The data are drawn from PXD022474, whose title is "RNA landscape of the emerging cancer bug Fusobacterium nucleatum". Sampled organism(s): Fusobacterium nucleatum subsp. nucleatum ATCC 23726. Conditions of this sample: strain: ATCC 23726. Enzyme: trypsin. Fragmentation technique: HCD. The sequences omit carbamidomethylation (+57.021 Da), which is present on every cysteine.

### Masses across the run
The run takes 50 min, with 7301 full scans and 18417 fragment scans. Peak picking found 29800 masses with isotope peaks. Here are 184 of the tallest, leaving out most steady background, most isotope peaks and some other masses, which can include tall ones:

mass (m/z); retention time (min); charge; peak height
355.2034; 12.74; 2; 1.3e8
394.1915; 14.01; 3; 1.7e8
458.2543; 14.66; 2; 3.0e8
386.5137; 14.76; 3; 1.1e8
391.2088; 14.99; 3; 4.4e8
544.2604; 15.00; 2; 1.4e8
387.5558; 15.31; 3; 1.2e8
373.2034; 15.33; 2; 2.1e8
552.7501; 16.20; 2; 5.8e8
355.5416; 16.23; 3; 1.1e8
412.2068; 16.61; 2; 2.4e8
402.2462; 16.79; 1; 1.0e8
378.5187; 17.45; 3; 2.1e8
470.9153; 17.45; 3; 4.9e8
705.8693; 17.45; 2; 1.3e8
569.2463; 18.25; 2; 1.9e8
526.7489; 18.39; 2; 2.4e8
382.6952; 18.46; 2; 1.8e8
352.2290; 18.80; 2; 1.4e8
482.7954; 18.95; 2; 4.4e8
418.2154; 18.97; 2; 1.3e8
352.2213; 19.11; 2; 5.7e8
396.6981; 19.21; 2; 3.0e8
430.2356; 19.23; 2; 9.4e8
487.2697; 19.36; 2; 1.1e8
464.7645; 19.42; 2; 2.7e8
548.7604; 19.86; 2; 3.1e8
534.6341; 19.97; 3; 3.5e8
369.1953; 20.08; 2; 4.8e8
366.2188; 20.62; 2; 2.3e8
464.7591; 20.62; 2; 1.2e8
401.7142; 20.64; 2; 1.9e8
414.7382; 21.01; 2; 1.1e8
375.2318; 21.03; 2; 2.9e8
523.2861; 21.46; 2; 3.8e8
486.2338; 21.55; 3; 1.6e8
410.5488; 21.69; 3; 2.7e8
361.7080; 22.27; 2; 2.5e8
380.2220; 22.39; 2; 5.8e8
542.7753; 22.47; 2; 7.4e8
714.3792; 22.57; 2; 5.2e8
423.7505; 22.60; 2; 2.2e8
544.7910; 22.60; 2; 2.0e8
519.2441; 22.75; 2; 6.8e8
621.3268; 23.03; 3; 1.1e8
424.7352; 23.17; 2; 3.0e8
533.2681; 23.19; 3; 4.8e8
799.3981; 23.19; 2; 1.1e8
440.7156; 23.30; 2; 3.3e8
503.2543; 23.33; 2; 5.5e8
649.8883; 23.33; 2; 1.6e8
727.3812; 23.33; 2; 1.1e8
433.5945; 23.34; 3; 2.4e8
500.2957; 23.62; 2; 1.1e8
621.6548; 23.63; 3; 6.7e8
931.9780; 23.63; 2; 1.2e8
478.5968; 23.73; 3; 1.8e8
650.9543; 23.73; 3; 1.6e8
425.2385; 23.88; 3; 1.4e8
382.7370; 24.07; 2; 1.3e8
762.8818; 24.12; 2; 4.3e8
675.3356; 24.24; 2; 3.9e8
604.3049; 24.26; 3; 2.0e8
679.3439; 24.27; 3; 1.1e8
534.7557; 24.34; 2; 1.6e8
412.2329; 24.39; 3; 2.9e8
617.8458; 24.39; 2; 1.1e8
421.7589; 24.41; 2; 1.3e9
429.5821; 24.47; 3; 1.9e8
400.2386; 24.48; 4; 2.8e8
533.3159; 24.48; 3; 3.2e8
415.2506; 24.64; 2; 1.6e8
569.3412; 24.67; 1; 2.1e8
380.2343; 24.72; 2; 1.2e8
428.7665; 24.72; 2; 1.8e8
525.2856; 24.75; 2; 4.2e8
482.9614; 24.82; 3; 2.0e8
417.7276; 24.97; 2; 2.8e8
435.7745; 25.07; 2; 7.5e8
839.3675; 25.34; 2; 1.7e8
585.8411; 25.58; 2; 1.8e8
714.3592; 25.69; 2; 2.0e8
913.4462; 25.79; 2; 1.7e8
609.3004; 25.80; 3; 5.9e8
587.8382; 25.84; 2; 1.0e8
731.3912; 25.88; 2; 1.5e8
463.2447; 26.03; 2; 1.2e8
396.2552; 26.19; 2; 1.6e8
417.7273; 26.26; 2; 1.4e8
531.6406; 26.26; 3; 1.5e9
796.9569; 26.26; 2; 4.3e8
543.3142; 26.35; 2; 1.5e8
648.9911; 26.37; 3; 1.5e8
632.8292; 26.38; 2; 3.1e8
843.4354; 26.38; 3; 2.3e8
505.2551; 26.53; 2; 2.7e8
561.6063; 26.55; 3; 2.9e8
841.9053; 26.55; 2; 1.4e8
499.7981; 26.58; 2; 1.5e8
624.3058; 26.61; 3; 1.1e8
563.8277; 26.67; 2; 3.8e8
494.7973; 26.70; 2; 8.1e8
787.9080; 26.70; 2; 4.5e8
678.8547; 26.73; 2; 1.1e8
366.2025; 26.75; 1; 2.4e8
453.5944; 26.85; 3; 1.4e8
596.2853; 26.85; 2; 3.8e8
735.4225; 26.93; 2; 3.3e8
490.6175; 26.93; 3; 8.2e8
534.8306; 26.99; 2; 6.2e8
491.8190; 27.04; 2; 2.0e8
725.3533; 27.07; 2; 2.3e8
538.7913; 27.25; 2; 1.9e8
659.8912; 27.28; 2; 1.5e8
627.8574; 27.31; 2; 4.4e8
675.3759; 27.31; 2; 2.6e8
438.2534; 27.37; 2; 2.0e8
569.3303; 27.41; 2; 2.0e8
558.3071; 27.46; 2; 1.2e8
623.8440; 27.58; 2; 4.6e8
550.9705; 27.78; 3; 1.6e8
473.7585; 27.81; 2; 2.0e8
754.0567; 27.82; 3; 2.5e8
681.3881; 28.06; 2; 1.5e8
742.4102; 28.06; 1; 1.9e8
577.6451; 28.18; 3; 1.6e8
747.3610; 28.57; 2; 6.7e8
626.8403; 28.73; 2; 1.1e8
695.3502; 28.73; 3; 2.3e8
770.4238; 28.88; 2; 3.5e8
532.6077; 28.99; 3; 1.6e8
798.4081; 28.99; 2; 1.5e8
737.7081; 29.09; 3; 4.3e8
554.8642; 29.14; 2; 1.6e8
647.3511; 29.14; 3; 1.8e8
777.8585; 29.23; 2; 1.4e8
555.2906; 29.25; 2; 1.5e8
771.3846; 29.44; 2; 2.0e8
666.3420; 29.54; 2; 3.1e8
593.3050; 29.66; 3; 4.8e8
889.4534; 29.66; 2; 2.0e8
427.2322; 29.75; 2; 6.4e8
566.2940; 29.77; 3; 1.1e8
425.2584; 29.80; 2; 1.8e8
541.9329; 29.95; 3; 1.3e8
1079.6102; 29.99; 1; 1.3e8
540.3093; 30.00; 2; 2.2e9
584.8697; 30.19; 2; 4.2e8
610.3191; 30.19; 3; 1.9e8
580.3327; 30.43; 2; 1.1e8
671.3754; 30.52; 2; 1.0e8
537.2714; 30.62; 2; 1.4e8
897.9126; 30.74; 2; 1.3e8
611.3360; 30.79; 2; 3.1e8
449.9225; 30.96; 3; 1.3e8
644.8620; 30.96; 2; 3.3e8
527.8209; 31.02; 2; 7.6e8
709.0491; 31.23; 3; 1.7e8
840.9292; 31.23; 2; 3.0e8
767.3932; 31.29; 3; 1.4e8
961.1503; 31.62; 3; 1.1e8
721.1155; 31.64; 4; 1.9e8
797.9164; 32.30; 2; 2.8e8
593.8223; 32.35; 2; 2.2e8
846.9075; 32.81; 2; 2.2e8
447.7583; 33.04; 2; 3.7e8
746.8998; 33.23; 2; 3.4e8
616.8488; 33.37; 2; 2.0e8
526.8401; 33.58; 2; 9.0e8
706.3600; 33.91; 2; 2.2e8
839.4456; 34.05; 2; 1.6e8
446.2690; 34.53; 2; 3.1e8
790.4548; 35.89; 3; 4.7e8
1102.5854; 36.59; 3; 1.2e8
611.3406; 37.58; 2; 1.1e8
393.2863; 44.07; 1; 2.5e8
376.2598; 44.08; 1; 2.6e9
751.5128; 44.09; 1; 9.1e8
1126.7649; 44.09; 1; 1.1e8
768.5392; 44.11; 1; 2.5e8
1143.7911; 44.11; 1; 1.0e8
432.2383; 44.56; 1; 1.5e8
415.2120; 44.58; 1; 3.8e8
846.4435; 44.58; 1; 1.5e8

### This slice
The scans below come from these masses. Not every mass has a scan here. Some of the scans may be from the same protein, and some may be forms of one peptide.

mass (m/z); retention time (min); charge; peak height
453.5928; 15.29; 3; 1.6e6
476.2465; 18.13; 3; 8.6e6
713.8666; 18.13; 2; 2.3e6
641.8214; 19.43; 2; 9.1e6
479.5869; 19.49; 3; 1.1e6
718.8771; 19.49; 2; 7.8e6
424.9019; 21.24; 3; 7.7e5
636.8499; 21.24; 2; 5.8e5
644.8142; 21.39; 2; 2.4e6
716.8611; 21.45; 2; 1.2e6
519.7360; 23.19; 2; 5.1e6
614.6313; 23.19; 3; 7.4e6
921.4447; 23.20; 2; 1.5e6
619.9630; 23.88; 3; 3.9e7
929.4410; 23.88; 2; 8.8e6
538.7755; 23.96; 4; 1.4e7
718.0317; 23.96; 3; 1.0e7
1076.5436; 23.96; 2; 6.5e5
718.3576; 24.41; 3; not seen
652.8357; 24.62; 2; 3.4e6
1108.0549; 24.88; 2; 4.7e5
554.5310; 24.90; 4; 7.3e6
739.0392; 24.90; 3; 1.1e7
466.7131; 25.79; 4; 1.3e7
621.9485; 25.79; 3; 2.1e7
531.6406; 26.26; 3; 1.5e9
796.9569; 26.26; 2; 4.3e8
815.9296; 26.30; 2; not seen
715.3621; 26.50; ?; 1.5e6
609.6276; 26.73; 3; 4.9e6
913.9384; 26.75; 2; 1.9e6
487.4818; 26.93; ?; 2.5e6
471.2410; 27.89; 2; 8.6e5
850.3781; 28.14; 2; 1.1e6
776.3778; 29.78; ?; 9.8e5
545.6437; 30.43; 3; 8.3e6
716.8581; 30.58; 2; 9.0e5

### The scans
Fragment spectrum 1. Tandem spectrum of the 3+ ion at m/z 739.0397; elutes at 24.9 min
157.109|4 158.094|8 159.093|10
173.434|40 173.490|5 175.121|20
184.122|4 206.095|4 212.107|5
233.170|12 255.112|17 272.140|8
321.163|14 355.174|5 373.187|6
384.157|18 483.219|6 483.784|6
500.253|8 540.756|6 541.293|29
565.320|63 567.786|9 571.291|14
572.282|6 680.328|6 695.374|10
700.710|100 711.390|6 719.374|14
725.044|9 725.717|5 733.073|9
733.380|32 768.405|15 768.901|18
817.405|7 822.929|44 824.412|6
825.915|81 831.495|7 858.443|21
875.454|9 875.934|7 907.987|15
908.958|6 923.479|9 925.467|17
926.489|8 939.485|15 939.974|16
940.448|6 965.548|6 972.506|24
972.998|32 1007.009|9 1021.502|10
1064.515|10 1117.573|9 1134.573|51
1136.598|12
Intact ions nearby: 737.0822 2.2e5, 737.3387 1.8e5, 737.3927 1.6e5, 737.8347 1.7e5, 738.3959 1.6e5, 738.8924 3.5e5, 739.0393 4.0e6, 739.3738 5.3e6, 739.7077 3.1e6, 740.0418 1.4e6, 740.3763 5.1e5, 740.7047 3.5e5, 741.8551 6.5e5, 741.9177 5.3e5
Marked peaks: y1+ +R at 175.121, y4+ +VQY at 565.320, y8+ at 923.479, y10+ +PN at 1134.573, y10++ at 567.786, y14++ at 822.929, y15++ +A at 858.443, y16++ +V at 907.987, y17++ +E at 972.506, y18+++ +R at 700.710, b2+ +DR at 272.140, b4+ +EV at 500.253, b5+ +A at 571.291, b8+ +PAW at 925.467, b9++ +R at 541.293, b14++ at 768.405, b15++ +D at 825.915, b16++ +V at 875.454, b17++ +Q at 939.485, y1-H2O+ at 157.109, y1-NH3+ at 158.094, y2-NH3+ at 321.163, b2-NH3+ at 255.112, b3-NH3+ at 384.157, b15-NH3++ at 817.405, a3+ at 373.187, parent-NH3+++ at 733.380, int PN at 212.107, immonium W at 159.093, b14++ iso1 at 768.901
Best hit: DREVAPAWRPNGSVDVQYR [0.99]

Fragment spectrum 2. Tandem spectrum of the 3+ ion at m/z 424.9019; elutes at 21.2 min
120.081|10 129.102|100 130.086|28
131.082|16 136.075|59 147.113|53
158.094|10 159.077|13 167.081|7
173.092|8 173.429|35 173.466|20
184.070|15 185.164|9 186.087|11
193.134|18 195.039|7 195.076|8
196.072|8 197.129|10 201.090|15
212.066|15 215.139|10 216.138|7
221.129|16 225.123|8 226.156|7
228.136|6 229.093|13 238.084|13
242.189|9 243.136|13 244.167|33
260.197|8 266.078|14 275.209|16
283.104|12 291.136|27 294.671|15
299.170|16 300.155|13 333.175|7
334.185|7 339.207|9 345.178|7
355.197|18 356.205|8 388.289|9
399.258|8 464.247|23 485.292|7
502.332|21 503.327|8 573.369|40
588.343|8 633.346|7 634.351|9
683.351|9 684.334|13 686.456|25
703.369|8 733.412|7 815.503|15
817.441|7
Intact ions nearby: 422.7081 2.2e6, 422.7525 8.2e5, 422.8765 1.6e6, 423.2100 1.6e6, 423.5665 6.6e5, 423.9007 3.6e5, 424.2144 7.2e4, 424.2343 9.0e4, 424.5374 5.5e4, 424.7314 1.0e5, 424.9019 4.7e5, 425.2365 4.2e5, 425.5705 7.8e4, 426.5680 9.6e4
Marked peaks: y1+ +K at 147.113, y2+ +K at 275.209, y3+ +L at 388.289, y4+ +N at 502.332, y5+ +A at 573.369, y6+ +I at 686.456, y7+ +E at 815.503, b2+ +NN at 229.093, y1-H2O+ at 129.102, y1-NH3+ at 130.086, b2-NH3+ at 212.066, b3-NH3+ at 283.104, int IAN at 299.170
Best hit: NNASAEIANLKK [0.99]

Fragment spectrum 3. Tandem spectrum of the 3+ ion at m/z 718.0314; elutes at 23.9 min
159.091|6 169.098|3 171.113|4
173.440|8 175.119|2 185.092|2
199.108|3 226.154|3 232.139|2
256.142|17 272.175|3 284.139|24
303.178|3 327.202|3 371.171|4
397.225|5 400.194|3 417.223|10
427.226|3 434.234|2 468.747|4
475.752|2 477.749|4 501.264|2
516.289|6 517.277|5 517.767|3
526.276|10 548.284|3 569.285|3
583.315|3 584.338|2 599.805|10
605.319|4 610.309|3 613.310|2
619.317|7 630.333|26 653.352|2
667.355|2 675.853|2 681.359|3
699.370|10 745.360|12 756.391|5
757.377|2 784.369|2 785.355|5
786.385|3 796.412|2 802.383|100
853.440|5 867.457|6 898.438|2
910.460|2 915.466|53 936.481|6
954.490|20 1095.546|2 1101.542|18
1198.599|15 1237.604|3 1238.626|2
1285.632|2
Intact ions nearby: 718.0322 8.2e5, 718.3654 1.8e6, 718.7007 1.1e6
Marked peaks: y1+ +R at 175.119, y2+ +G at 232.139, y3+ +A at 303.178, y4+ +N at 417.223, y5+ +V at 516.289, y6+ +N at 630.333, y7+ +D at 745.360, y8+ +G at 802.383, y9+ +L at 915.466, y10+ +W at 1101.542, y11+ +P at 1198.599, y11++ at 599.805, y12+ +S at 1285.632, b2+ +TP at 199.108, b3+ +K at 327.202, b5+ +KE at 584.338, b6+ +D at 699.370, b7+ +P at 796.412, b8+ +A at 867.457, b8++ at 434.234, b9+ +S at 954.490, b9++ at 477.749, b10++ +P at 526.276, b11++ +W at 619.317, b12++ +L at 675.853, y4-NH3+ at 400.194, y6-NH3+ at 613.310, y8-H2O+ at 784.369, y8-NH3+ at 785.355, y9-NH3+ at 898.438, b6-H2O+ at 681.359, b9-H2O+ at 936.481, b9-H2O++ at 468.747, b10-H2O++ at 517.277, b10-NH3++ at 517.767, b11-H2O++ at 610.309, a2+ at 171.113, int PA at 169.098, int SP at 185.092, int PK at 226.154, int PW-CO at 256.142, int PW at 284.139, int SPW at 371.171, int PWL at 397.225, int KKED at 501.264, immonium W at 159.091
Best hit: TPKKEDPASPWLGDNVNAGR [0.99]

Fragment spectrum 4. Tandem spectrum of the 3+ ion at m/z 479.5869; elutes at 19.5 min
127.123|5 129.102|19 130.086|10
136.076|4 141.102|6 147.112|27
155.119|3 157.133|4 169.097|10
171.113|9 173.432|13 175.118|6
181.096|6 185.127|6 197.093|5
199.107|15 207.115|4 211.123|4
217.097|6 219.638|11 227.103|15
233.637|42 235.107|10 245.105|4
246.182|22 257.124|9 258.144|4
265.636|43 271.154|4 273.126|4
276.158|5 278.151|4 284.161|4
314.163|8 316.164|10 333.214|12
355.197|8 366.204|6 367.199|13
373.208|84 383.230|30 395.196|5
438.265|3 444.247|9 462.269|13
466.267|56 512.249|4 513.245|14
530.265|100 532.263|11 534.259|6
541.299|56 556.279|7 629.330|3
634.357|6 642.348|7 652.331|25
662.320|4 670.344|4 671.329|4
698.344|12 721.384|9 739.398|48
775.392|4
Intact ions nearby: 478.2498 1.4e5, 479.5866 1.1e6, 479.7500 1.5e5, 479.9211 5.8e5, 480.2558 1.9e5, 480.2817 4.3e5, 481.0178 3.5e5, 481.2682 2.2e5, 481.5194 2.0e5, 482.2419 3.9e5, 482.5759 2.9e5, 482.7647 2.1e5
Marked peaks: y1+ +K at 147.112, y2+ +E at 276.158, y3+ +P at 373.208, y4+ +A at 444.247, y5+ +P at 541.299, y5++ at 271.154, y6+ +T at 642.348, y7+ +P at 739.398, b1+ +[+42.0106]-K at 171.113, b4+ +EVM at 530.265, b4++ at 265.636, b5++ +P at 314.163, y1-H2O+ at 129.102, y1-NH3+ at 130.086, y2-H2O+ at 258.144, y3-H2O+ at 355.197, y7-H2O+ at 721.384, b4-H2O+ at 512.249, b4-NH3+ at 513.245, b4-NH3++ at 257.124, int PA-CO at 141.102, int PA at 169.097, int PT-H2O at 181.096, int PT at 199.107, int PE at 227.103, int PAPT at 367.199, int PAPE at 395.196
Best hit: [+42.0106]-KEVMPAPTPAPEK [0.99]

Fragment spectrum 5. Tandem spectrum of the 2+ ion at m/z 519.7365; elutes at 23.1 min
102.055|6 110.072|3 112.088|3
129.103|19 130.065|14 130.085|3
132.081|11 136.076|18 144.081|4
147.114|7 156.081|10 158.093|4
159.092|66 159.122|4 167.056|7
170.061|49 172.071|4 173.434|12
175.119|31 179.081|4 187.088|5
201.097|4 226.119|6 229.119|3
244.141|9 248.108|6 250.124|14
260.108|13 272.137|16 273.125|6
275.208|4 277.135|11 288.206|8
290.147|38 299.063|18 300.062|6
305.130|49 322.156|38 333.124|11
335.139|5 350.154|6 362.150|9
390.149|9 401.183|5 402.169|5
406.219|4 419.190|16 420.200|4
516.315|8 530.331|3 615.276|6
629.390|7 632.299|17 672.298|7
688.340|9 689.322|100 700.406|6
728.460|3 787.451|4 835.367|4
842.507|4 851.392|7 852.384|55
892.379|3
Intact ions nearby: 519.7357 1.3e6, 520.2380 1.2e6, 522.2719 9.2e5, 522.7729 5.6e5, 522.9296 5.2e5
Marked peaks: y1+ +R at 175.119, y2+ +N[+0.9840] at 290.147, y3+ +E at 419.190, y5+ +NV at 632.299, y6+ +G at 689.322, y7+ +Y at 852.384, b2+ +WY at 350.154, y1-NH3+ at 158.093, y2-H2O+ at 272.137, y3-H2O+ at 401.183, y3-NH3+ at 402.169, y5-NH3+ at 615.276, y6-NH3+ at 672.298, y7-NH3+ at 835.367, a2+ at 322.156, int GN at 172.071, int VE at 229.119, immonium E at 102.055, immonium R-NH3 at 112.088, immonium Y at 136.076, immonium W at 159.092
Best hit: WYGNVEN[+0.9840]R [0.99]

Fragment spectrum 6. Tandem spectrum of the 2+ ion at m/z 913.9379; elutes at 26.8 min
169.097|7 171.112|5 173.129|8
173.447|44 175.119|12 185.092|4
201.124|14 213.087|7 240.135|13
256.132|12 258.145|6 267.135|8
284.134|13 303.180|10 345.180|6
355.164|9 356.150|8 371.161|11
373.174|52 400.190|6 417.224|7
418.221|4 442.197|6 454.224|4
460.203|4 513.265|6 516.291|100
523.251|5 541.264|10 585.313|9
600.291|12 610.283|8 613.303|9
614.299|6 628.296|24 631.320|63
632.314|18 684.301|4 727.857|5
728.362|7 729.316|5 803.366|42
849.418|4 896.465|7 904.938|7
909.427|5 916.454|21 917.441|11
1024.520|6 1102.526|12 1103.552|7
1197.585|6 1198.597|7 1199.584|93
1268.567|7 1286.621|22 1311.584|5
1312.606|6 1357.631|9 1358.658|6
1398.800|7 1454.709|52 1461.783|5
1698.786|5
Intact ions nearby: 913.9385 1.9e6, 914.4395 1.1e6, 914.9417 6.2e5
Compared with scan 3, the neutral mass is about 325.21 Da lighter. The peaks in common include that scan's y1+, y3+, y4+ and y5+.
Marked peaks: y1+ +R at 175.119, y3+ +AG at 303.180, y4+ +N at 417.224, y5+ +V at 516.291, y6+ +N[+0.9840] at 631.320, y8+ +GD at 803.366, y9+ +L at 916.454, y10+ +W at 1102.526, y11+ +P at 1199.584, y11++ at 600.291, y12+ +S at 1286.621, y13+ +A at 1357.631, y14+ +P at 1454.709, y14++ at 727.857, y16+ +ED at 1698.786, b2+ +KE at 258.145, b3+ +D at 373.174, b5+ +PA at 541.264, b6+ +S at 628.296, b9+ +PWL at 1024.520, b12+ +GDN[+0.9840] at 1311.584, y4-NH3+ at 400.190, y6-NH3+ at 614.299, y7-NH3+ at 729.316, b2-H2O+ at 240.135, b3-H2O+ at 355.164, b3-NH3+ at 356.150, b5-H2O+ at 523.251, b6-H2O+ at 610.283, a3+ at 345.180, parent-H2O++ at 904.938, int PA at 169.097, int LG at 171.112, int SP at 185.092, int DP at 213.087, int PAS at 256.132, int DPAS at 371.161, int PWLGDN[+0.9840] at 684.301, y14++ iso1 at 728.362
Best hit: KEDPASPWLGDN[+0.9840]VNAGR [0.99]

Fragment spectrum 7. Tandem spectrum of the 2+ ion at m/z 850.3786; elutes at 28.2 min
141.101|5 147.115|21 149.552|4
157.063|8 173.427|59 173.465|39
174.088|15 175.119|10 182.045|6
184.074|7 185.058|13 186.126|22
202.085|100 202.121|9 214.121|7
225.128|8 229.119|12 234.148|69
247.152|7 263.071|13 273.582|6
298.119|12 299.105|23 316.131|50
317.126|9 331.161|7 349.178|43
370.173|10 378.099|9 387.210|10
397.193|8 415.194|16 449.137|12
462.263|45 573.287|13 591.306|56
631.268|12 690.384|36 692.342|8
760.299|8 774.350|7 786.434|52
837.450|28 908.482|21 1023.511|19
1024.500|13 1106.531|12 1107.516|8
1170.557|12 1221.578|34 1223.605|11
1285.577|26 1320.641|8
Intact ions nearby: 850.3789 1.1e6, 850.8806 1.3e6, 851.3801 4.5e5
Marked peaks: y1+ +K at 147.115, y2+ +S at 234.148, y3+ +D at 349.178, y4+ +L at 462.263, y5+ +E at 591.306, y6+ +V at 690.384, y7+ +F at 837.450, y8+ +A at 908.482, y9+ +D at 1023.511, y10+ +M[+15.9949] at 1170.557, y11+ +D at 1285.577, b2+ +NS at 202.085, b3+ +N at 316.131, b4+ +V at 415.194, y3-H2O+ at 331.161, y5-H2O+ at 573.287, y11-CH4SO+ at 1221.578, y12-CH4SO+ at 1320.641, b2-H2O+ at 184.074, b2-NH3+ at 185.058, b3-H2O+ at 298.119, b3-NH3+ at 299.105, b4-H2O+ at 397.193, a2+ at 174.088, int NV-CO at 186.126, int NV at 214.121, int DM[+15.9949] at 263.071, int DM[+15.9949]D at 378.099, int DM[+15.9949]DA at 449.137
Best hit: NSNVDM[+15.9949]DAFVELDSK [0.99]

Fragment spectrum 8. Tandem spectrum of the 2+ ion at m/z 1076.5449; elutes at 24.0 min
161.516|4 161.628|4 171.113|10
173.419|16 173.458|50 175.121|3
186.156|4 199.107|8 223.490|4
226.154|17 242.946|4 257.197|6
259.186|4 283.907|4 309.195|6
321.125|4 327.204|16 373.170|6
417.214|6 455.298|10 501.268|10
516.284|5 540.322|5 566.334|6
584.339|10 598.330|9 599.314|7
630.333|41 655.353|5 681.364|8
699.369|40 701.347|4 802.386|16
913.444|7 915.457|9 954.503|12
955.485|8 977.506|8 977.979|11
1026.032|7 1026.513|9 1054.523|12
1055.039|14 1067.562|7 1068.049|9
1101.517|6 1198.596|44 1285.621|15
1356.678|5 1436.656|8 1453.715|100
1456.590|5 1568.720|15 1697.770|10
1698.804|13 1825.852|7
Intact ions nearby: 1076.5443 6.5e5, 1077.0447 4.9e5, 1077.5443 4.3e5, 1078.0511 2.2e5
The same neutral mass as scan 3, in a different charge state and at about the same time. The peaks in common include that scan's y1+, y4+, y5+, y6+, y8+, y9+, y11+ and y12+.
Marked peaks: y1+ +R at 175.121, y4+ +NAG at 417.214, y5+ +V at 516.284, y6+ +N at 630.333, y8+ +GD at 802.386, y9+ +L at 915.457, y11+ +PW at 1198.596, y12+ +S at 1285.621, y13+ +A at 1356.678, y14+ +P at 1453.715, y15+ +D at 1568.720, y16+ +E at 1697.770, y17+ +K at 1825.852, y17++ at 913.444, y18++ +K at 977.506, y19++ +P at 1026.032, b2+ +TP at 199.107, b3+ +K at 327.204, b4+ +K at 455.298, b5+ +E at 584.339, b6+ +D at 699.369, b9+ +PAS at 954.503, b3-H2O+ at 309.195, b5-H2O+ at 566.334, b6-H2O+ at 681.364, a2+ at 171.113, parent-NH3++ at 1068.049, int PK at 226.154, int KK at 257.197, int KED at 373.170, int KKED at 501.268
Best hit: TPKKEDPASPWLGDNVNAGR [0.99]

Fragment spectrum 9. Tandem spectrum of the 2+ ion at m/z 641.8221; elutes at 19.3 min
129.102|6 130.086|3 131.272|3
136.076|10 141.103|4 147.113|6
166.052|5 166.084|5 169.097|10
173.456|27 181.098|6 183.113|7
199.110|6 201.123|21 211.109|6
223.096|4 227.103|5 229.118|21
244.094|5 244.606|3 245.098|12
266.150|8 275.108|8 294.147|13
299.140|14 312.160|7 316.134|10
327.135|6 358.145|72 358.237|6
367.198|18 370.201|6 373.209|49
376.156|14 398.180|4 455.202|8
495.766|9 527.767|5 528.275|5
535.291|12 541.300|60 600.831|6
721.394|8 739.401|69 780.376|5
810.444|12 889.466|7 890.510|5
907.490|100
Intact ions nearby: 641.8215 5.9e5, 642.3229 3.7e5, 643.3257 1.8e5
Against scan 4, this peptide measures about 154.11 Da lighter. The peaks in common include scan 4's y1+, y3+, y5+ and y7+. Shifted by that mass: that scan's b4+ to 376.156 (b3+ here).
Marked peaks: y1+ +K at 147.113, y3+ +PE at 373.209, y5+ +PA at 541.300, y7+ +PT at 739.401, y7++ at 370.201, y8+ +A at 810.444, y9+ +P at 907.490, y10++ +M[+15.9949] at 527.767, b2+ +EV at 229.118, b3+ +M[+15.9949] at 376.156, y1-H2O+ at 129.102, y1-NH3+ at 130.086, y7-H2O+ at 721.394, y10-CH4SO++ at 495.766, b2-H2O+ at 211.109, b3-H2O+ at 358.145, b4-H2O+ at 455.202, a2+ at 201.123, int PA-CO at 141.103, int PA at 169.097, int PT-H2O at 181.098, int PT at 199.110, int PE at 227.103, int M[+15.9949]P at 245.098, int PAP at 266.150, int M[+15.9949]PA at 316.134, int PAPT at 367.198, int PAPTPA at 535.291
Best hit: EVM[+15.9949]PAPTPAPEK [0.99]

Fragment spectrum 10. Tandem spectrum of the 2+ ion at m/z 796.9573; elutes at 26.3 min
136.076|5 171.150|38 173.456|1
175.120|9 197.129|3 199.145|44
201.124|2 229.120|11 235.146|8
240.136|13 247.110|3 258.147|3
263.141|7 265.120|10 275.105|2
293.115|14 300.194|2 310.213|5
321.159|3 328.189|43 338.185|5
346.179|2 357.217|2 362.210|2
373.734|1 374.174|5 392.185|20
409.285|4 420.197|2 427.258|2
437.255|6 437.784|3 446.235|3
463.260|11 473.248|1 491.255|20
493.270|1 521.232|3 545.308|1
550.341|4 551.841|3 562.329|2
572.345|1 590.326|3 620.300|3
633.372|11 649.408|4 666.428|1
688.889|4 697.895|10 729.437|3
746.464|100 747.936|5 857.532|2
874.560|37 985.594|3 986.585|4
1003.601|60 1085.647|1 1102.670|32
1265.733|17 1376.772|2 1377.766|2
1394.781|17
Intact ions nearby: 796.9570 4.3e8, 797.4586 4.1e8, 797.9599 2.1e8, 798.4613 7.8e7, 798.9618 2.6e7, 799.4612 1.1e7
Marked peaks: y1+ +R at 175.120, y2+ +Y at 338.185, y3+ +V at 437.255, y4+ +I at 550.341, y5+ +V at 649.408, y6+ +P at 746.464, y6++ at 373.734, y7+ +K at 874.560, y7++ at 437.784, y8+ +E at 1003.601, y9+ +V at 1102.670, y9++ at 551.841, y10+ +Y at 1265.733, y10++ at 633.372, y11+ +E at 1394.781, y11++ at 697.895, b2+ +VV at 199.145, b3+ +E at 328.189, b4+ +Y at 491.255, b5+ +V at 590.326, y2-NH3+ at 321.159, y6-NH3+ at 729.437, y7-NH3+ at 857.532, y8-H2O+ at 985.594, y8-NH3+ at 986.585, y9-NH3+ at 1085.647, y11-H2O+ at 1376.772, y11-NH3+ at 1377.766, y11-H2O++ at 688.889, b4-H2O+ at 473.248, a2+ at 171.150, a3+ at 300.194, a4+ at 463.260, a5+ at 562.329, int PV at 197.129, int VE-CO at 201.124, int VE at 229.120, int YV-CO at 235.146, int EK-H2O at 240.136, int EK at 258.147, int YV at 263.141, int EY-CO at 265.120, int EY-H2O at 275.105, int EY at 293.115, int PVI at 310.213, int VEK at 357.217, int VEY-H2O at 374.174, int VEY at 392.185, int PVIV at 409.285, int EYVE at 521.232, immonium Y at 136.076
Best hit: VVEYVEKPVIVYR [0.99]

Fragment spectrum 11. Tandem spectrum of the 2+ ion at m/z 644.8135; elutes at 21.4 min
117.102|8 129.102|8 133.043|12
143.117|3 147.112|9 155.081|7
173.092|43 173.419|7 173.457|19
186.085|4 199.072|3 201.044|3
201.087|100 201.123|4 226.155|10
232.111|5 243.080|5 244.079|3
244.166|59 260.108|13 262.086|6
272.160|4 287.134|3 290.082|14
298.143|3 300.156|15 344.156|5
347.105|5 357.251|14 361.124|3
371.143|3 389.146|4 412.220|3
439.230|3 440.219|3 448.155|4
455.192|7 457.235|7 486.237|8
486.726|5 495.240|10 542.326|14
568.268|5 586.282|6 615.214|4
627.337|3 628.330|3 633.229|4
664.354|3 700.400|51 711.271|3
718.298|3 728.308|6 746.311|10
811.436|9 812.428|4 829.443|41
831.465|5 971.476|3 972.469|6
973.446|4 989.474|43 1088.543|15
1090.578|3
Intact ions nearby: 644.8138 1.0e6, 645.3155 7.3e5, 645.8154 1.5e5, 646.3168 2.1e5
Marked peaks: y1+ +K at 147.112, y2+ +P at 244.166, y3+ +L at 357.251, y5+ +GQ at 542.326, y7+ +GT at 700.400, y8+ +E at 829.443, y9+ +C at 989.474, y9++ at 495.240, y10+ +V at 1088.543, b2+ +AE at 201.087, b3+ +V at 300.156, y1-H2O+ at 129.102, y2-H2O+ at 226.155, y8-H2O+ at 811.436, y9-H2O++ at 486.237, y9-NH3++ at 486.726, a2+ at 173.092, a3+ at 272.160, int VC-CO at 232.111, int VC at 260.108, int CE-CO at 262.086, int TGQ at 287.134, int CE at 290.082, int GTGQ at 344.156, int CEG at 347.105, int EVC at 389.146, immonium C(cam) at 133.043
Best hit: AEVCEGTGQLPK [0.99]

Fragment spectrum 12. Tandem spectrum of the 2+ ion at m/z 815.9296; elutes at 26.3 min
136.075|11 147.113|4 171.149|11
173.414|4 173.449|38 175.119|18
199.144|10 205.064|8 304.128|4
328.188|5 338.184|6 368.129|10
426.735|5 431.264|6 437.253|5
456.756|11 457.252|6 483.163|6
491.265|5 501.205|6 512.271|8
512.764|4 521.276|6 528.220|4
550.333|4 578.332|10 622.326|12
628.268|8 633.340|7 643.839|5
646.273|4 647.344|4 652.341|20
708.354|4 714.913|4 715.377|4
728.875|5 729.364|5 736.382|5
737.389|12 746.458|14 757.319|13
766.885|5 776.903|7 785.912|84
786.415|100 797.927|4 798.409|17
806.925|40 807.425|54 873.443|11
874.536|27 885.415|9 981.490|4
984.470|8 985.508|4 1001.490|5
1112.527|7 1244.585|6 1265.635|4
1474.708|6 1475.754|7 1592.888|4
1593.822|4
Marked peaks: no assignments
Best hit: unidentified

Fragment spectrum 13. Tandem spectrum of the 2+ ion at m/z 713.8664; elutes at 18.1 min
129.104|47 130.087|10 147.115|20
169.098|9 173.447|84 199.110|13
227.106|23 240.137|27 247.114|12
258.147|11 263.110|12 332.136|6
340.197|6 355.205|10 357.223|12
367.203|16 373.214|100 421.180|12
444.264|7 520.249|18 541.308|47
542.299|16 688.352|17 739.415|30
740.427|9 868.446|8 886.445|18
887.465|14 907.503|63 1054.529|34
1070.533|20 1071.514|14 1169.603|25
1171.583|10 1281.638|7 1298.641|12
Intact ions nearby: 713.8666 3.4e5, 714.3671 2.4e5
Compared with scan 4, the neutral mass is about 10.02 Da lighter. Shared peaks include that scan's y1+, y3+, y5+ and y7+. Shifted by that mass: that scan's b4+ to 520.249.
Marked peaks: y1+ +K at 147.115, y3+ +PE at 373.214, y5+ +PA at 541.308, y7+ +PT at 739.415, y9+ +PA at 907.503, y10+ +M[+31.9898] at 1070.533, y11+ +V at 1169.603, y12+ +E at 1298.641, b2+ +KE at 258.147, b3+ +V at 357.223, b4+ +M[+31.9898] at 520.249, b6+ +PA at 688.352, b8+ +PT at 886.445, b10+ +PA at 1054.529, y1-H2O+ at 129.104, y1-NH3+ at 130.087, y3-H2O+ at 355.205, y12-NH3+ at 1281.638, b2-H2O+ at 240.137, b3-NH3+ at 340.197, b8-H2O+ at 868.446, int PA at 169.098, int PT at 199.110, int PE at 227.106, int VM[+31.9898] at 263.110, int PAPT at 367.203
Best hit: KEVM[+31.9898]PAPTPAPEK [0.90]

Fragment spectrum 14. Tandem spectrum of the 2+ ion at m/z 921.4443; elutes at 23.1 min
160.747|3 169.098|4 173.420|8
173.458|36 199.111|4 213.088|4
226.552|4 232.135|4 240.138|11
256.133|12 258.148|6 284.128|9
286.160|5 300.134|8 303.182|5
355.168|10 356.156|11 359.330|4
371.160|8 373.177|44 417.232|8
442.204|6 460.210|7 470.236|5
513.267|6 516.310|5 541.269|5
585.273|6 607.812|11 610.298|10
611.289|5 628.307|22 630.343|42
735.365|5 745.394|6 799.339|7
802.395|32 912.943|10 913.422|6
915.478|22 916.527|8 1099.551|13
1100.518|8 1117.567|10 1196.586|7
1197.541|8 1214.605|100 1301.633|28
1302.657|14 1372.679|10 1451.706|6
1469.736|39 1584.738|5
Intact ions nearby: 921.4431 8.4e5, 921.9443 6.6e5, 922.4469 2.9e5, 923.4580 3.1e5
Against scan 6, this peptide measures about 15.01 Da heavier. Shared peaks include scan 6's b2+, b3+, b5+, b6+, y3+ and y4+. Moved by the same mass, divided by the ion's charge: scan 6's y11+ to 1214.605, y11++ to 607.812, y12+ to 1301.633, y14+ to 1469.736, y14++ to 735.365.
Marked peaks: y3+ +AGR at 303.182, y4+ +N at 417.232, y6+ +NV at 630.343, y8+ +GD at 802.395, y9+ +L at 915.478, y10+ +W[+15.9949] at 1117.567, y11+ +P at 1214.605, y11++ at 607.812, y12+ +S at 1301.633, y13+ +A at 1372.679, y14+ +P at 1469.736, y14++ at 735.365, b2+ +KE at 258.148, b3+ +D at 373.177, b4+ +P at 470.236, b5+ +A at 541.269, b6+ +S at 628.307, y3-NH3+ at 286.160, y10-H2O+ at 1099.551, y10-NH3+ at 1100.518, y11-H2O+ at 1196.586, y14-H2O+ at 1451.706, b2-H2O+ at 240.138, b3-H2O+ at 355.168, b3-NH3+ at 356.156, b6-H2O+ at 610.298, parent-NH3++ at 912.943, int PA at 169.098, int DP at 213.088, int PAS at 256.133, int DPA at 284.128, int DPAS at 371.160, int PW[+15.9949]LGD at 585.273
Best hit: KEDPASPW[+15.9949]LGDNVNAGR [0.75]

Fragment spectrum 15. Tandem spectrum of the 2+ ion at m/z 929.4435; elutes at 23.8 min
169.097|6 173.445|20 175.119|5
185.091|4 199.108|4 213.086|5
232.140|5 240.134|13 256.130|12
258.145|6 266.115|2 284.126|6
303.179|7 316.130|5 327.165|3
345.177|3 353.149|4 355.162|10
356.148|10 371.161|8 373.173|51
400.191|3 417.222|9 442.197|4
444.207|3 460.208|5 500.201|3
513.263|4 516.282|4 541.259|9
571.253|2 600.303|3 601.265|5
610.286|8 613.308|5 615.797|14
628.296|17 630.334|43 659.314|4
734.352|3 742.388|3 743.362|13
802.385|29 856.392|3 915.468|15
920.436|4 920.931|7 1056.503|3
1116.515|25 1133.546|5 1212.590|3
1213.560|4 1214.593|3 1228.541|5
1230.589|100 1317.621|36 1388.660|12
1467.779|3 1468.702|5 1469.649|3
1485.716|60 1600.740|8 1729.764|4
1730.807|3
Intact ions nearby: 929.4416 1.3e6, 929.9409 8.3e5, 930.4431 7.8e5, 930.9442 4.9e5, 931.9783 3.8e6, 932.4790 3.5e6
Compared with scan 6, the neutral mass is about 31.01 Da heavier. Recurring here: scan 6's b2+, b3+, b5+, b6+, y1+, y3+ and y4+. Shifted by that mass, divided by the ion's charge: scan 6's y10+ to 1133.546, y11+ to 1230.589, y11++ to 615.797, y12+ to 1317.621, y13+ to 1388.660.
Marked peaks: y1+ +R at 175.119, y2+ +G at 232.140, y3+ +A at 303.179, y4+ +N at 417.222, y6+ +NV at 630.334, y8+ +GD at 802.385, y9+ +L at 915.468, y10+ +W[+31.9898] at 1133.546, y11+ +P at 1230.589, y11++ at 615.797, y12+ +S at 1317.621, y12++ at 659.314, y13+ +A at 1388.660, y14+ +P at 1485.716, y14++ at 743.362, y15+ +D at 1600.740, y16+ +E at 1729.764, b2+ +KE at 258.145, b3+ +D at 373.173, b5+ +PA at 541.259, b6+ +S at 628.296, b9+ +PW[+31.9898]L at 1056.503, b11+ +GD at 1228.541, y4-NH3+ at 400.191, y6-NH3+ at 613.308, y10-NH3+ at 1116.515, y11-H2O+ at 1212.590, y11-NH3+ at 1213.560, y14-H2O++ at 734.352, y16-H2O++ at 856.392, b2-H2O+ at 240.134, b3-H2O+ at 355.162, b3-NH3+ at 356.148, b6-H2O+ at 610.286, a3+ at 345.177, a6+ at 600.303, parent-H2O++ at 920.436, parent-NH3++ at 920.931, int PA at 169.097, int SP at 185.091, int DP at 213.086, int PAS at 256.130, int DPA at 284.126, int PW[+31.9898] at 316.130, int PASPW[+31.9898] at 571.253, int PW[+31.9898]LGD at 601.265
Best hit: KEDPASPW[+31.9898]LGDNVNAGR [0.90]

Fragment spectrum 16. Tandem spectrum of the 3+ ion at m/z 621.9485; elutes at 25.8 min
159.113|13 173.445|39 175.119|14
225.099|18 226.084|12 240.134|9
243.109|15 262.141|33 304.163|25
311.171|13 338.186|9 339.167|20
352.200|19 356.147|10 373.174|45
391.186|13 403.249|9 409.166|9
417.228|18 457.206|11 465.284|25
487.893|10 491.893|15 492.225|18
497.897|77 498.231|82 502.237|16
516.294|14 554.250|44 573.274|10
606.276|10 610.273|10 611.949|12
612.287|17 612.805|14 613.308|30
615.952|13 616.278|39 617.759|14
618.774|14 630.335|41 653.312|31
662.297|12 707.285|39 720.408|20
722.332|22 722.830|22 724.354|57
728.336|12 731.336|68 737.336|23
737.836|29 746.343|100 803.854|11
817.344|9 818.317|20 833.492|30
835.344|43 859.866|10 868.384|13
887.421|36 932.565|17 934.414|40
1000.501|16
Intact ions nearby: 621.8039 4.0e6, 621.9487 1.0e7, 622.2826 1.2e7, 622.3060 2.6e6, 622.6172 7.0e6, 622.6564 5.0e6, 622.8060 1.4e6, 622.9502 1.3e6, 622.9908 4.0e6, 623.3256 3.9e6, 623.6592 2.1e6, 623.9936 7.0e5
Against scan 15, this peptide measures about 5.95 Da heavier. Recurring here: scan 15's b3+, y1+, y4+ and y6+. Shifted by that mass, divided by the ion's charge: scan 15's y11++ to 618.774, y12++ to 662.297, y14++ to 746.343.
Marked peaks: y1+ +R at 175.119, y4+ +NAG at 417.228, y5+ +V at 516.294, y6+ +N at 630.335, y11++ at 618.774, y12++ +S at 662.297, y14++ +PA at 746.343, y14+++ at 497.897, y15++ +D at 803.854, y16++ +E at 868.384, b3+ +KED at 373.174, b11++ at 617.759, y6-NH3+ at 613.308, y14-H2O++ at 737.336, y14-NH3++ at 737.836, y16-NH3++ at 859.866, b2-H2O+ at 240.134, b3-NH3+ at 356.147, b6-H2O+ at 610.273, parent-H2O+++ at 615.952, parent-NH3+++ at 616.278, int NAG at 243.109, y14+++ iso1 at 498.231
Best hit: KEDPASPWLGDNVNAGR plus a calcium ion in place of two protons (+37.947 Da), site not determined [0.90]

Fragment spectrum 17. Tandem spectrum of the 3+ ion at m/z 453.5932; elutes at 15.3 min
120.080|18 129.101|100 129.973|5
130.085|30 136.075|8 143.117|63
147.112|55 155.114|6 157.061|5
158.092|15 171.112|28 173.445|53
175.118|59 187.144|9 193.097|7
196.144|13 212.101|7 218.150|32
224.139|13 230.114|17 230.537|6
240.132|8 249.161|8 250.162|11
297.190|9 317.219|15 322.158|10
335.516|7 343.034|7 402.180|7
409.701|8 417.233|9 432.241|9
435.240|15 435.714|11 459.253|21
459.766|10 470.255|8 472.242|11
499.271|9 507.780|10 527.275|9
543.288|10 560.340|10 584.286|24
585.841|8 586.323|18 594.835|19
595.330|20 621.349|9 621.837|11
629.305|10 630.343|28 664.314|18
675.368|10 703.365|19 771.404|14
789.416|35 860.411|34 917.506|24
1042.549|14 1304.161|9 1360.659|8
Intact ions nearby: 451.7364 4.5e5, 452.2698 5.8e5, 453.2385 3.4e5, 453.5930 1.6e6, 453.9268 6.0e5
Marked peaks: y1+ +K at 147.112, y2+ +A at 218.150, y3+ +V at 317.219, y4+ +D at 432.241, y5+ +K at 560.340, y6+ +D at 675.368, y7+ +N at 789.416, y8+ +K at 917.506, y8++ at 459.253, y11++ +GTI at 594.835, y12++ +A at 630.343, b2+ +VA at 171.112, b10+ at 1042.549, y1-H2O+ at 129.101, y1-NH3+ at 130.085, y7-H2O+ at 771.404, y11-NH3++ at 586.323, y12-H2O++ at 621.349, y12-NH3++ at 621.837, a2+ at 143.117, int AGT-H2O at 212.101, int AGT at 230.114
Best hit: VAGTIKNDKDVAK [0.99]

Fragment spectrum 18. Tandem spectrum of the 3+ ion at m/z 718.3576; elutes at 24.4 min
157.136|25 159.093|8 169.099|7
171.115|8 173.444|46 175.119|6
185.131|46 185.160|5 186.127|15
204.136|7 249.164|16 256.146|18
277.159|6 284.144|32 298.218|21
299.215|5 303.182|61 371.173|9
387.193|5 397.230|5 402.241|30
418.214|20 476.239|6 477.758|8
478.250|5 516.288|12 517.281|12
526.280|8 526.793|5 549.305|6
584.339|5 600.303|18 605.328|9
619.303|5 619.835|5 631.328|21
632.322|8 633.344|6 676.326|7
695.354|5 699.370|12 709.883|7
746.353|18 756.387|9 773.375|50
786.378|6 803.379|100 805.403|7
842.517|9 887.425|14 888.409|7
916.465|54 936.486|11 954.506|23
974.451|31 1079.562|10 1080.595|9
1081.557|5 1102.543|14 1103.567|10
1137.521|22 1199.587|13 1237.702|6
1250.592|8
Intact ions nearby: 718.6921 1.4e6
Compared with scan 8, the neutral mass is about 0.98 Da heavier. The peaks in common include scan 8's b5+, b6+, b9+ and y1+. Shifted by that mass: that scan's y8+ to 803.379, y11+ to 1199.587.
Marked peaks: y1+ +R at 175.119, y3+ +AG at 303.182, y4+ +N[+0.9840] at 418.214, y5+ +V at 517.281, y6+ +N at 631.328, y7+ +D at 746.353, y8+ +G at 803.379, y9+ +L at 916.465, y10+ +W at 1102.543, y11+ +P at 1199.587, y11++ at 600.303, b5+ at 584.339, b6+ +D at 699.370, b9+ +PAS at 954.506, b9++ at 477.758, b10++ +P at 526.280, b9-H2O+ at 936.486, b13-H2O++ at 695.354, a2+ at 171.115, a3+ at 299.215, int PWL at 397.230, immonium W at 159.093
Best hit: TPKKEDPASPWLGDNVN[+0.9840]AGR [0.98]

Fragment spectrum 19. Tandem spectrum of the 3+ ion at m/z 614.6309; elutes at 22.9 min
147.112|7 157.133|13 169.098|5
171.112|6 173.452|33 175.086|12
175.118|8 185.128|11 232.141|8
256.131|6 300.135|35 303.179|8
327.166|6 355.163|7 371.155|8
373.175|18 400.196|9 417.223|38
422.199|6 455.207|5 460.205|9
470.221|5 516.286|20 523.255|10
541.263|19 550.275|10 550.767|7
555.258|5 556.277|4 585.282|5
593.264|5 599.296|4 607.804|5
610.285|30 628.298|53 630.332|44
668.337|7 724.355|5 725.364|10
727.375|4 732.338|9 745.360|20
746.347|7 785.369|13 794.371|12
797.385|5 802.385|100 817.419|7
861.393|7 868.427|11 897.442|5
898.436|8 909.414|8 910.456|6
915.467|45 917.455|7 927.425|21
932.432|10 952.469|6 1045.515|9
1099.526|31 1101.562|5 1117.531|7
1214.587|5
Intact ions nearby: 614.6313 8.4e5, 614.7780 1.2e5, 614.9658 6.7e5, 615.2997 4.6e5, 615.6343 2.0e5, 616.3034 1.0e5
Against scan 6, the neutral mass is about 15.01 Da heavier. Recurring here: that scan's b3+, b5+, b6+, y1+, y3+, y4+ and y5+. Moved by the same mass, divided by the ion's charge: that scan's y10+ to 1117.531, y11+ to 1214.587, y11++ to 607.804.
Marked peaks: y1+ +R at 175.118, y2+ +G at 232.141, y3+ +A at 303.179, y4+ +N at 417.223, y5+ +V at 516.286, y6+ +N at 630.332, y7+ +D at 745.360, y8+ +G at 802.385, y9+ +L at 915.467, y10+ +W[+15.9949] at 1117.531, y11+ +P at 1214.587, y11++ at 607.804, b3+ +KED at 373.175, b4+ +P at 470.221, b5+ +A at 541.263, b6+ +S at 628.298, b8+ +PW[+15.9949] at 927.425, y4-NH3+ at 400.196, y8-NH3+ at 785.369, y9-H2O+ at 897.442, y9-NH3+ at 898.436, y10-H2O+ at 1099.526, y10-H2O++ at 550.275, y10-NH3++ at 550.767, y11-NH3++ at 599.296, b3-H2O+ at 355.163, b5-H2O+ at 523.255, b6-H2O+ at 610.285, b8-H2O+ at 909.414, b8-H2O++ at 455.207, int PA at 169.098, int LG at 171.112, int PAS at 256.131, int PW[+15.9949] at 300.135, int DPAS at 371.155, int PASPW[+15.9949] at 555.258
Best hit: KEDPASPW[+15.9949]LGDNVNAGR [0.65]; alternatively KEDPASP[+15.9949]WLGDNVNAGR [0.05]

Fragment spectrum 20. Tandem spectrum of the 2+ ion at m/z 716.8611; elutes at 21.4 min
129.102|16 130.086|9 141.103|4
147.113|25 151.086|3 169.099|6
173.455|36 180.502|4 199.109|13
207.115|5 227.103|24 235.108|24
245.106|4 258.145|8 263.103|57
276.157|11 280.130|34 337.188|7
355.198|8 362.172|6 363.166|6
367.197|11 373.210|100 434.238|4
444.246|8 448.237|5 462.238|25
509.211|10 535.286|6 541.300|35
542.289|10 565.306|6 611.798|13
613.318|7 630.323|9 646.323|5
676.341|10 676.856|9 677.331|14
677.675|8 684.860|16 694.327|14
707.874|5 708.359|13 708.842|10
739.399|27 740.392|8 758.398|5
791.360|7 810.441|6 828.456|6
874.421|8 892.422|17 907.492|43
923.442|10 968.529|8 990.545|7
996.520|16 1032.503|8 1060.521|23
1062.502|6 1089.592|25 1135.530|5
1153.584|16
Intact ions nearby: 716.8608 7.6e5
Against scan 9, this peptide measures about 150.08 Da heavier. Shared peaks include that scan's y1+, y3+, y5+, y7+, y8+ and y9+.
Marked peaks: y1+ +K at 147.113, y2+ +E at 276.157, y3+ +P at 373.210, y4+ +A at 444.246, y5+ +P at 541.300, y7+ +PT at 739.399, y8+ +A at 810.441, y9+ +P at 907.492, y11+ +VM[+15.9949] at 1153.584, b2+ +KE[+21.9819] at 280.130, b6+ at 694.327, b8+ +PT at 892.422, b10+ +PA at 1060.521, y1-H2O+ at 129.102, y1-NH3+ at 130.086, y2-H2O+ at 258.145, y3-H2O+ at 355.198, y11-CH4SO+ at 1089.592, b2-NH3+ at 263.103, b3-NH3+ at 362.172, b4-CH4SO+ at 462.238, b4-NH3+ at 509.211, b6-CH4SO+ at 630.323, b8-H2O+ at 874.421, b10-CH4SO+ at 996.520, parent-CH4SO++ at 684.860, parent-NH3++ at 708.359, int PA-CO at 141.103, int PA at 169.099, int PT at 199.109, int PE at 227.103, int PAPT at 367.197, int PAPTPA at 535.286
Best hit: KEVM[+15.9949]PAPTPAPEK plus a sodium ion in place of a proton (+21.982 Da), site not determined [0.90]

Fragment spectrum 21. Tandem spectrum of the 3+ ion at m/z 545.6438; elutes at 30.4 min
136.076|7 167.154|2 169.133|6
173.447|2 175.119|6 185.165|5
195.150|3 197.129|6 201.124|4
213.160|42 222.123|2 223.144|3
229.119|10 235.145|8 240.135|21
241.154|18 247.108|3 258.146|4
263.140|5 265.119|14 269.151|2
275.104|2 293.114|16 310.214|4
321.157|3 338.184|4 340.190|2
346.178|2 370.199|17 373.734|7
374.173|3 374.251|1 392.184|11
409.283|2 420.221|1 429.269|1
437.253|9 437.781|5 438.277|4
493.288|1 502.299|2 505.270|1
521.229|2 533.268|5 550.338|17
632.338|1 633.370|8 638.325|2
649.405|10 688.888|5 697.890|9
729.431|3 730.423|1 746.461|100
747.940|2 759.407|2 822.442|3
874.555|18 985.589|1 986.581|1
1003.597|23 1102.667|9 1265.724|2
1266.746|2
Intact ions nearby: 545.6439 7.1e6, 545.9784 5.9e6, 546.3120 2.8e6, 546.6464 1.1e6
Compared with scan 10, the neutral mass is about 42.01 Da heavier. Shared peaks include scan 10's y6++, y7+, y7++, y8+, y9+, y10+, y10++ and y11++. Moved by the same mass: scan 10's b2+ to 241.154, b3+ to 370.199, b4+ to 533.268, b5+ to 632.338.
Marked peaks: y1+ +R at 175.119, y2+ +Y at 338.184, y3+ +V at 437.253, y4+ +I at 550.338, y5+ +V at 649.405, y6+ +P at 746.461, y6++ at 373.734, y7+ +K at 874.555, y7++ at 437.781, y8+ +E at 1003.597, y8++ at 502.299, y9+ +V at 1102.667, y10+ +Y at 1265.724, y10++ at 633.370, y11++ +E at 697.890, b2+ +[+42.0106]-VV at 241.154, b3+ +E at 370.199, b4+ +Y at 533.268, b5+ +V at 632.338, y2-NH3+ at 321.157, y6-NH3+ at 729.431, y7-NH3++ at 429.269, y8-H2O+ at 985.589, y11-H2O++ at 688.888, b2-H2O+ at 223.144, a2+ at 213.160, a4+ at 505.270, int PV-CO at 169.133, int PV at 197.129, int VE-CO at 201.124, int VE at 229.119, int YV-CO at 235.145, int EK-H2O at 240.135, int EK at 258.146, int YV at 263.140, int EY-CO at 265.119, int EY-H2O at 275.104, int EY at 293.114, int PVI at 310.214, int VEY-H2O at 374.173, int VEY at 392.184, int PVIV at 409.283, int EYVE at 521.229, immonium Y at 136.076
Best hit: [+42.0106]-VVEYVEKPVIVYR [0.85]

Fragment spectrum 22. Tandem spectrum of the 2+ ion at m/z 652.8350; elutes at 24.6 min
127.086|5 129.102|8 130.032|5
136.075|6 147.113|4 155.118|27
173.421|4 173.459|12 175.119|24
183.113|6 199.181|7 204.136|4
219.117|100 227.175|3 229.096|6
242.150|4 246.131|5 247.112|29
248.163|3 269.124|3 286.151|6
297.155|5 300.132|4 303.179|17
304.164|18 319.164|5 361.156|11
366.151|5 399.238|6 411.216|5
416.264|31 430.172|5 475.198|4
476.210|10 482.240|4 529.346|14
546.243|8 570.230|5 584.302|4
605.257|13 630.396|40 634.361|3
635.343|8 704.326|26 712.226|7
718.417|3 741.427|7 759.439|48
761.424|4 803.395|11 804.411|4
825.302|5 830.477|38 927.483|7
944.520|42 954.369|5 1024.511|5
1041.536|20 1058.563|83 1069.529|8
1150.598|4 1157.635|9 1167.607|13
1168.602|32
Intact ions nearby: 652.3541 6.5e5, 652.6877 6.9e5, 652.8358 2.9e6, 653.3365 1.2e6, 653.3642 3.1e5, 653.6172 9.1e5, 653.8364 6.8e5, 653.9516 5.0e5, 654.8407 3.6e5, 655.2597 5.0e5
Marked peaks: y1+ +R at 175.119, y2+ +Q at 303.179, y3+ +L at 416.264, y4+ +I at 529.346, y5+ +T at 630.396, y6+ +E at 759.439, y7+ +A at 830.477, y8+ +N at 944.520, y9+ +N at 1058.563, y10+ +V at 1157.635, b2+ +M[+15.9949]V at 247.112, b3+ +N at 361.156, b4+ +N at 475.198, y2-NH3+ at 286.151, y3-NH3+ at 399.238, y6-H2O+ at 741.427, y9-NH3+ at 1041.536, b2-CH4SO+ at 183.113, b3-CH4SO+ at 297.155, b5-CH4SO+ at 482.240, a2+ at 219.117, int IL-CO at 199.181, int IL at 227.175, int NN at 229.096, int LQ at 242.150, int NNA at 300.132
Best hit: M[+15.9949]VNNAETILQR [0.99]

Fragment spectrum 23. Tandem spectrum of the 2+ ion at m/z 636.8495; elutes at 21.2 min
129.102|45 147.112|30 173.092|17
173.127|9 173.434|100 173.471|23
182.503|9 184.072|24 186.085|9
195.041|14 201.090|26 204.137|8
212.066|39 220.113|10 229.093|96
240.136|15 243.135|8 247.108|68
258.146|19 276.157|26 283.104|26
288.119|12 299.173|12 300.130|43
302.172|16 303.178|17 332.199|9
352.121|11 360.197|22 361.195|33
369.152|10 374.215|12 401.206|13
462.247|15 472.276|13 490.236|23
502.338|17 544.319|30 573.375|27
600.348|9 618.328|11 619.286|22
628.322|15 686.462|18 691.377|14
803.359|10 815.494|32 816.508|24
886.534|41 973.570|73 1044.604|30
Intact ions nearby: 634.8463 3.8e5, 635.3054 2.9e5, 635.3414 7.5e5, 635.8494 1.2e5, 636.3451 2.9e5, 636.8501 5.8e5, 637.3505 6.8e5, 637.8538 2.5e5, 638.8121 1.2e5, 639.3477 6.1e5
The same neutral mass as scan 2, at another charge and at about the same time. Shared peaks include scan 2's b2+, y1+, y4+, y5+, y6+ and y7+.
Marked peaks: y1+ +K at 147.112, y4+ +NLK at 502.338, y5+ +A at 573.375, y6+ +I at 686.462, y7+ +E at 815.494, y8+ +A at 886.534, y9+ +S at 973.570, y10+ +A at 1044.604, b2+ +NN at 229.093, b3+ +A at 300.130, y1-H2O+ at 129.102, b2-NH3+ at 212.066, b3-NH3+ at 283.104, b4-H2O+ at 369.152, int SAE at 288.119, int IAN at 299.173, int SAEI at 401.206
Best hit: NNASAEIANLKK [0.99]

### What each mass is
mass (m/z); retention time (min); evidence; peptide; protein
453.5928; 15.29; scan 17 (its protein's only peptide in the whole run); VAGTIKNDKDVAK; ydaH (rests on one peptide)
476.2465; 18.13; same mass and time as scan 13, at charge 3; KEVM[+31.9898]PAPTPAPEK; Major outer membrane protein (D5RCR8)
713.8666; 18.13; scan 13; KEVM[+31.9898]PAPTPAPEK; Major outer membrane protein (D5RCR8)
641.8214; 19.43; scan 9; EVM[+15.9949]PAPTPAPEK; Major outer membrane protein (D5RCR8)
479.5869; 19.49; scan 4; [+42.0106]-KEVMPAPTPAPEK; Major outer membrane protein (D5RCR8)
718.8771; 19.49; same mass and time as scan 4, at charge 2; [+42.0106]-KEVMPAPTPAPEK; Major outer membrane protein (D5RCR8)
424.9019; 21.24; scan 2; NNASAEIANLKK; serS
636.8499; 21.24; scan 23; NNASAEIANLKK; serS
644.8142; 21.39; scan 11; AEVCEGTGQLPK; serS
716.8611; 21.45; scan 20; KEVM[+15.9949]PAPTPAPEK and a sodium ion in place of a proton (+21.982 Da), position not fixed by the fragments; Major outer membrane protein (D5RCR8)
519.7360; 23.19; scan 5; WYGNVEN[+0.9840]R; Major outer membrane protein (D5RCR8)
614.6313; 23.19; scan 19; KEDPASPW[+15.9949]LGDNVNAGR (uncertain); Major outer membrane protein (D5RCR8), if the peptide is right
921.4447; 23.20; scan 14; KEDPASPW[+15.9949]LGDNVNAGR (uncertain); Major outer membrane protein (D5RCR8), if the peptide is right
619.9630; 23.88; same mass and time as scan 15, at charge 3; KEDPASPW[+31.9898]LGDNVNAGR; Major outer membrane protein (D5RCR8)
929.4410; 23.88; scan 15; KEDPASPW[+31.9898]LGDNVNAGR; Major outer membrane protein (D5RCR8)
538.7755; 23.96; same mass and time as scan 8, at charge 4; TPKKEDPASPWLGDNVNAGR; Major outer membrane protein (D5RCR8)
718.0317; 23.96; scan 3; TPKKEDPASPWLGDNVNAGR; Major outer membrane protein (D5RCR8)
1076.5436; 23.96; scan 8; TPKKEDPASPWLGDNVNAGR; Major outer membrane protein (D5RCR8)
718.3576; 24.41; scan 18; TPKKEDPASPWLGDNVN[+0.9840]AGR; Major outer membrane protein (D5RCR8)
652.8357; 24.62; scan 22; M[+15.9949]VNNAETILQR; serS
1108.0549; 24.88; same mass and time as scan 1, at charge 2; DREVAPAWRPNGSVDVQYR; Major outer membrane protein (D5RCR8)
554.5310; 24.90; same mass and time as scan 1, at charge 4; DREVAPAWRPNGSVDVQYR; Major outer membrane protein (D5RCR8)
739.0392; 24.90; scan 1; DREVAPAWRPNGSVDVQYR; Major outer membrane protein (D5RCR8)
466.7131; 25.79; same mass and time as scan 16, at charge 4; KEDPASPWLGDNVNAGR and a calcium ion in place of two protons (+37.947 Da), position not fixed by the fragments; Major outer membrane protein (D5RCR8)
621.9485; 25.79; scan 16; KEDPASPWLGDNVNAGR with a calcium ion in place of two protons (+37.947 Da); the site is not settled; Major outer membrane protein (D5RCR8)
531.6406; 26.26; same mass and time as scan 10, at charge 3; VVEYVEKPVIVYR; Major outer membrane protein (D5RCR8)
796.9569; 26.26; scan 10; VVEYVEKPVIVYR; Major outer membrane protein (D5RCR8)
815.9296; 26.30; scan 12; unknown; -
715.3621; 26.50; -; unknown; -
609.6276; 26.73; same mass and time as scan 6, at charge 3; KEDPASPWLGDN[+0.9840]VNAGR; Major outer membrane protein (D5RCR8)
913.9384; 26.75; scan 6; KEDPASPWLGDN[+0.9840]VNAGR; Major outer membrane protein (D5RCR8)
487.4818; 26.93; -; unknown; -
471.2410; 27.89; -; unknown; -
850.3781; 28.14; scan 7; NSNVDM[+15.9949]DAFVELDSK; serS
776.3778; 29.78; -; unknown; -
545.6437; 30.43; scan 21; [+42.0106]-VVEYVEKPVIVYR; Major outer membrane protein (D5RCR8)
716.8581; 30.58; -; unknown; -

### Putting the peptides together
- Scans 1, 3, 4, 5, 6, 8, 9, 10, 13, 15, 16, 18, 20 and 21: 7 peptides of Major outer membrane protein (HMPREF0397_1003, D5RCR8). These scans cover residues 21-93 of its 368 residues. Scans 14 and 19 may belong here too.
- Scans 2, 7, 11, 22 and 23: 4 peptides of Serine--tRNA ligase (serS, Q8RH11). These scans cover residues 22-36, 52-63, 201-212 and 300-310 of its 421 residues.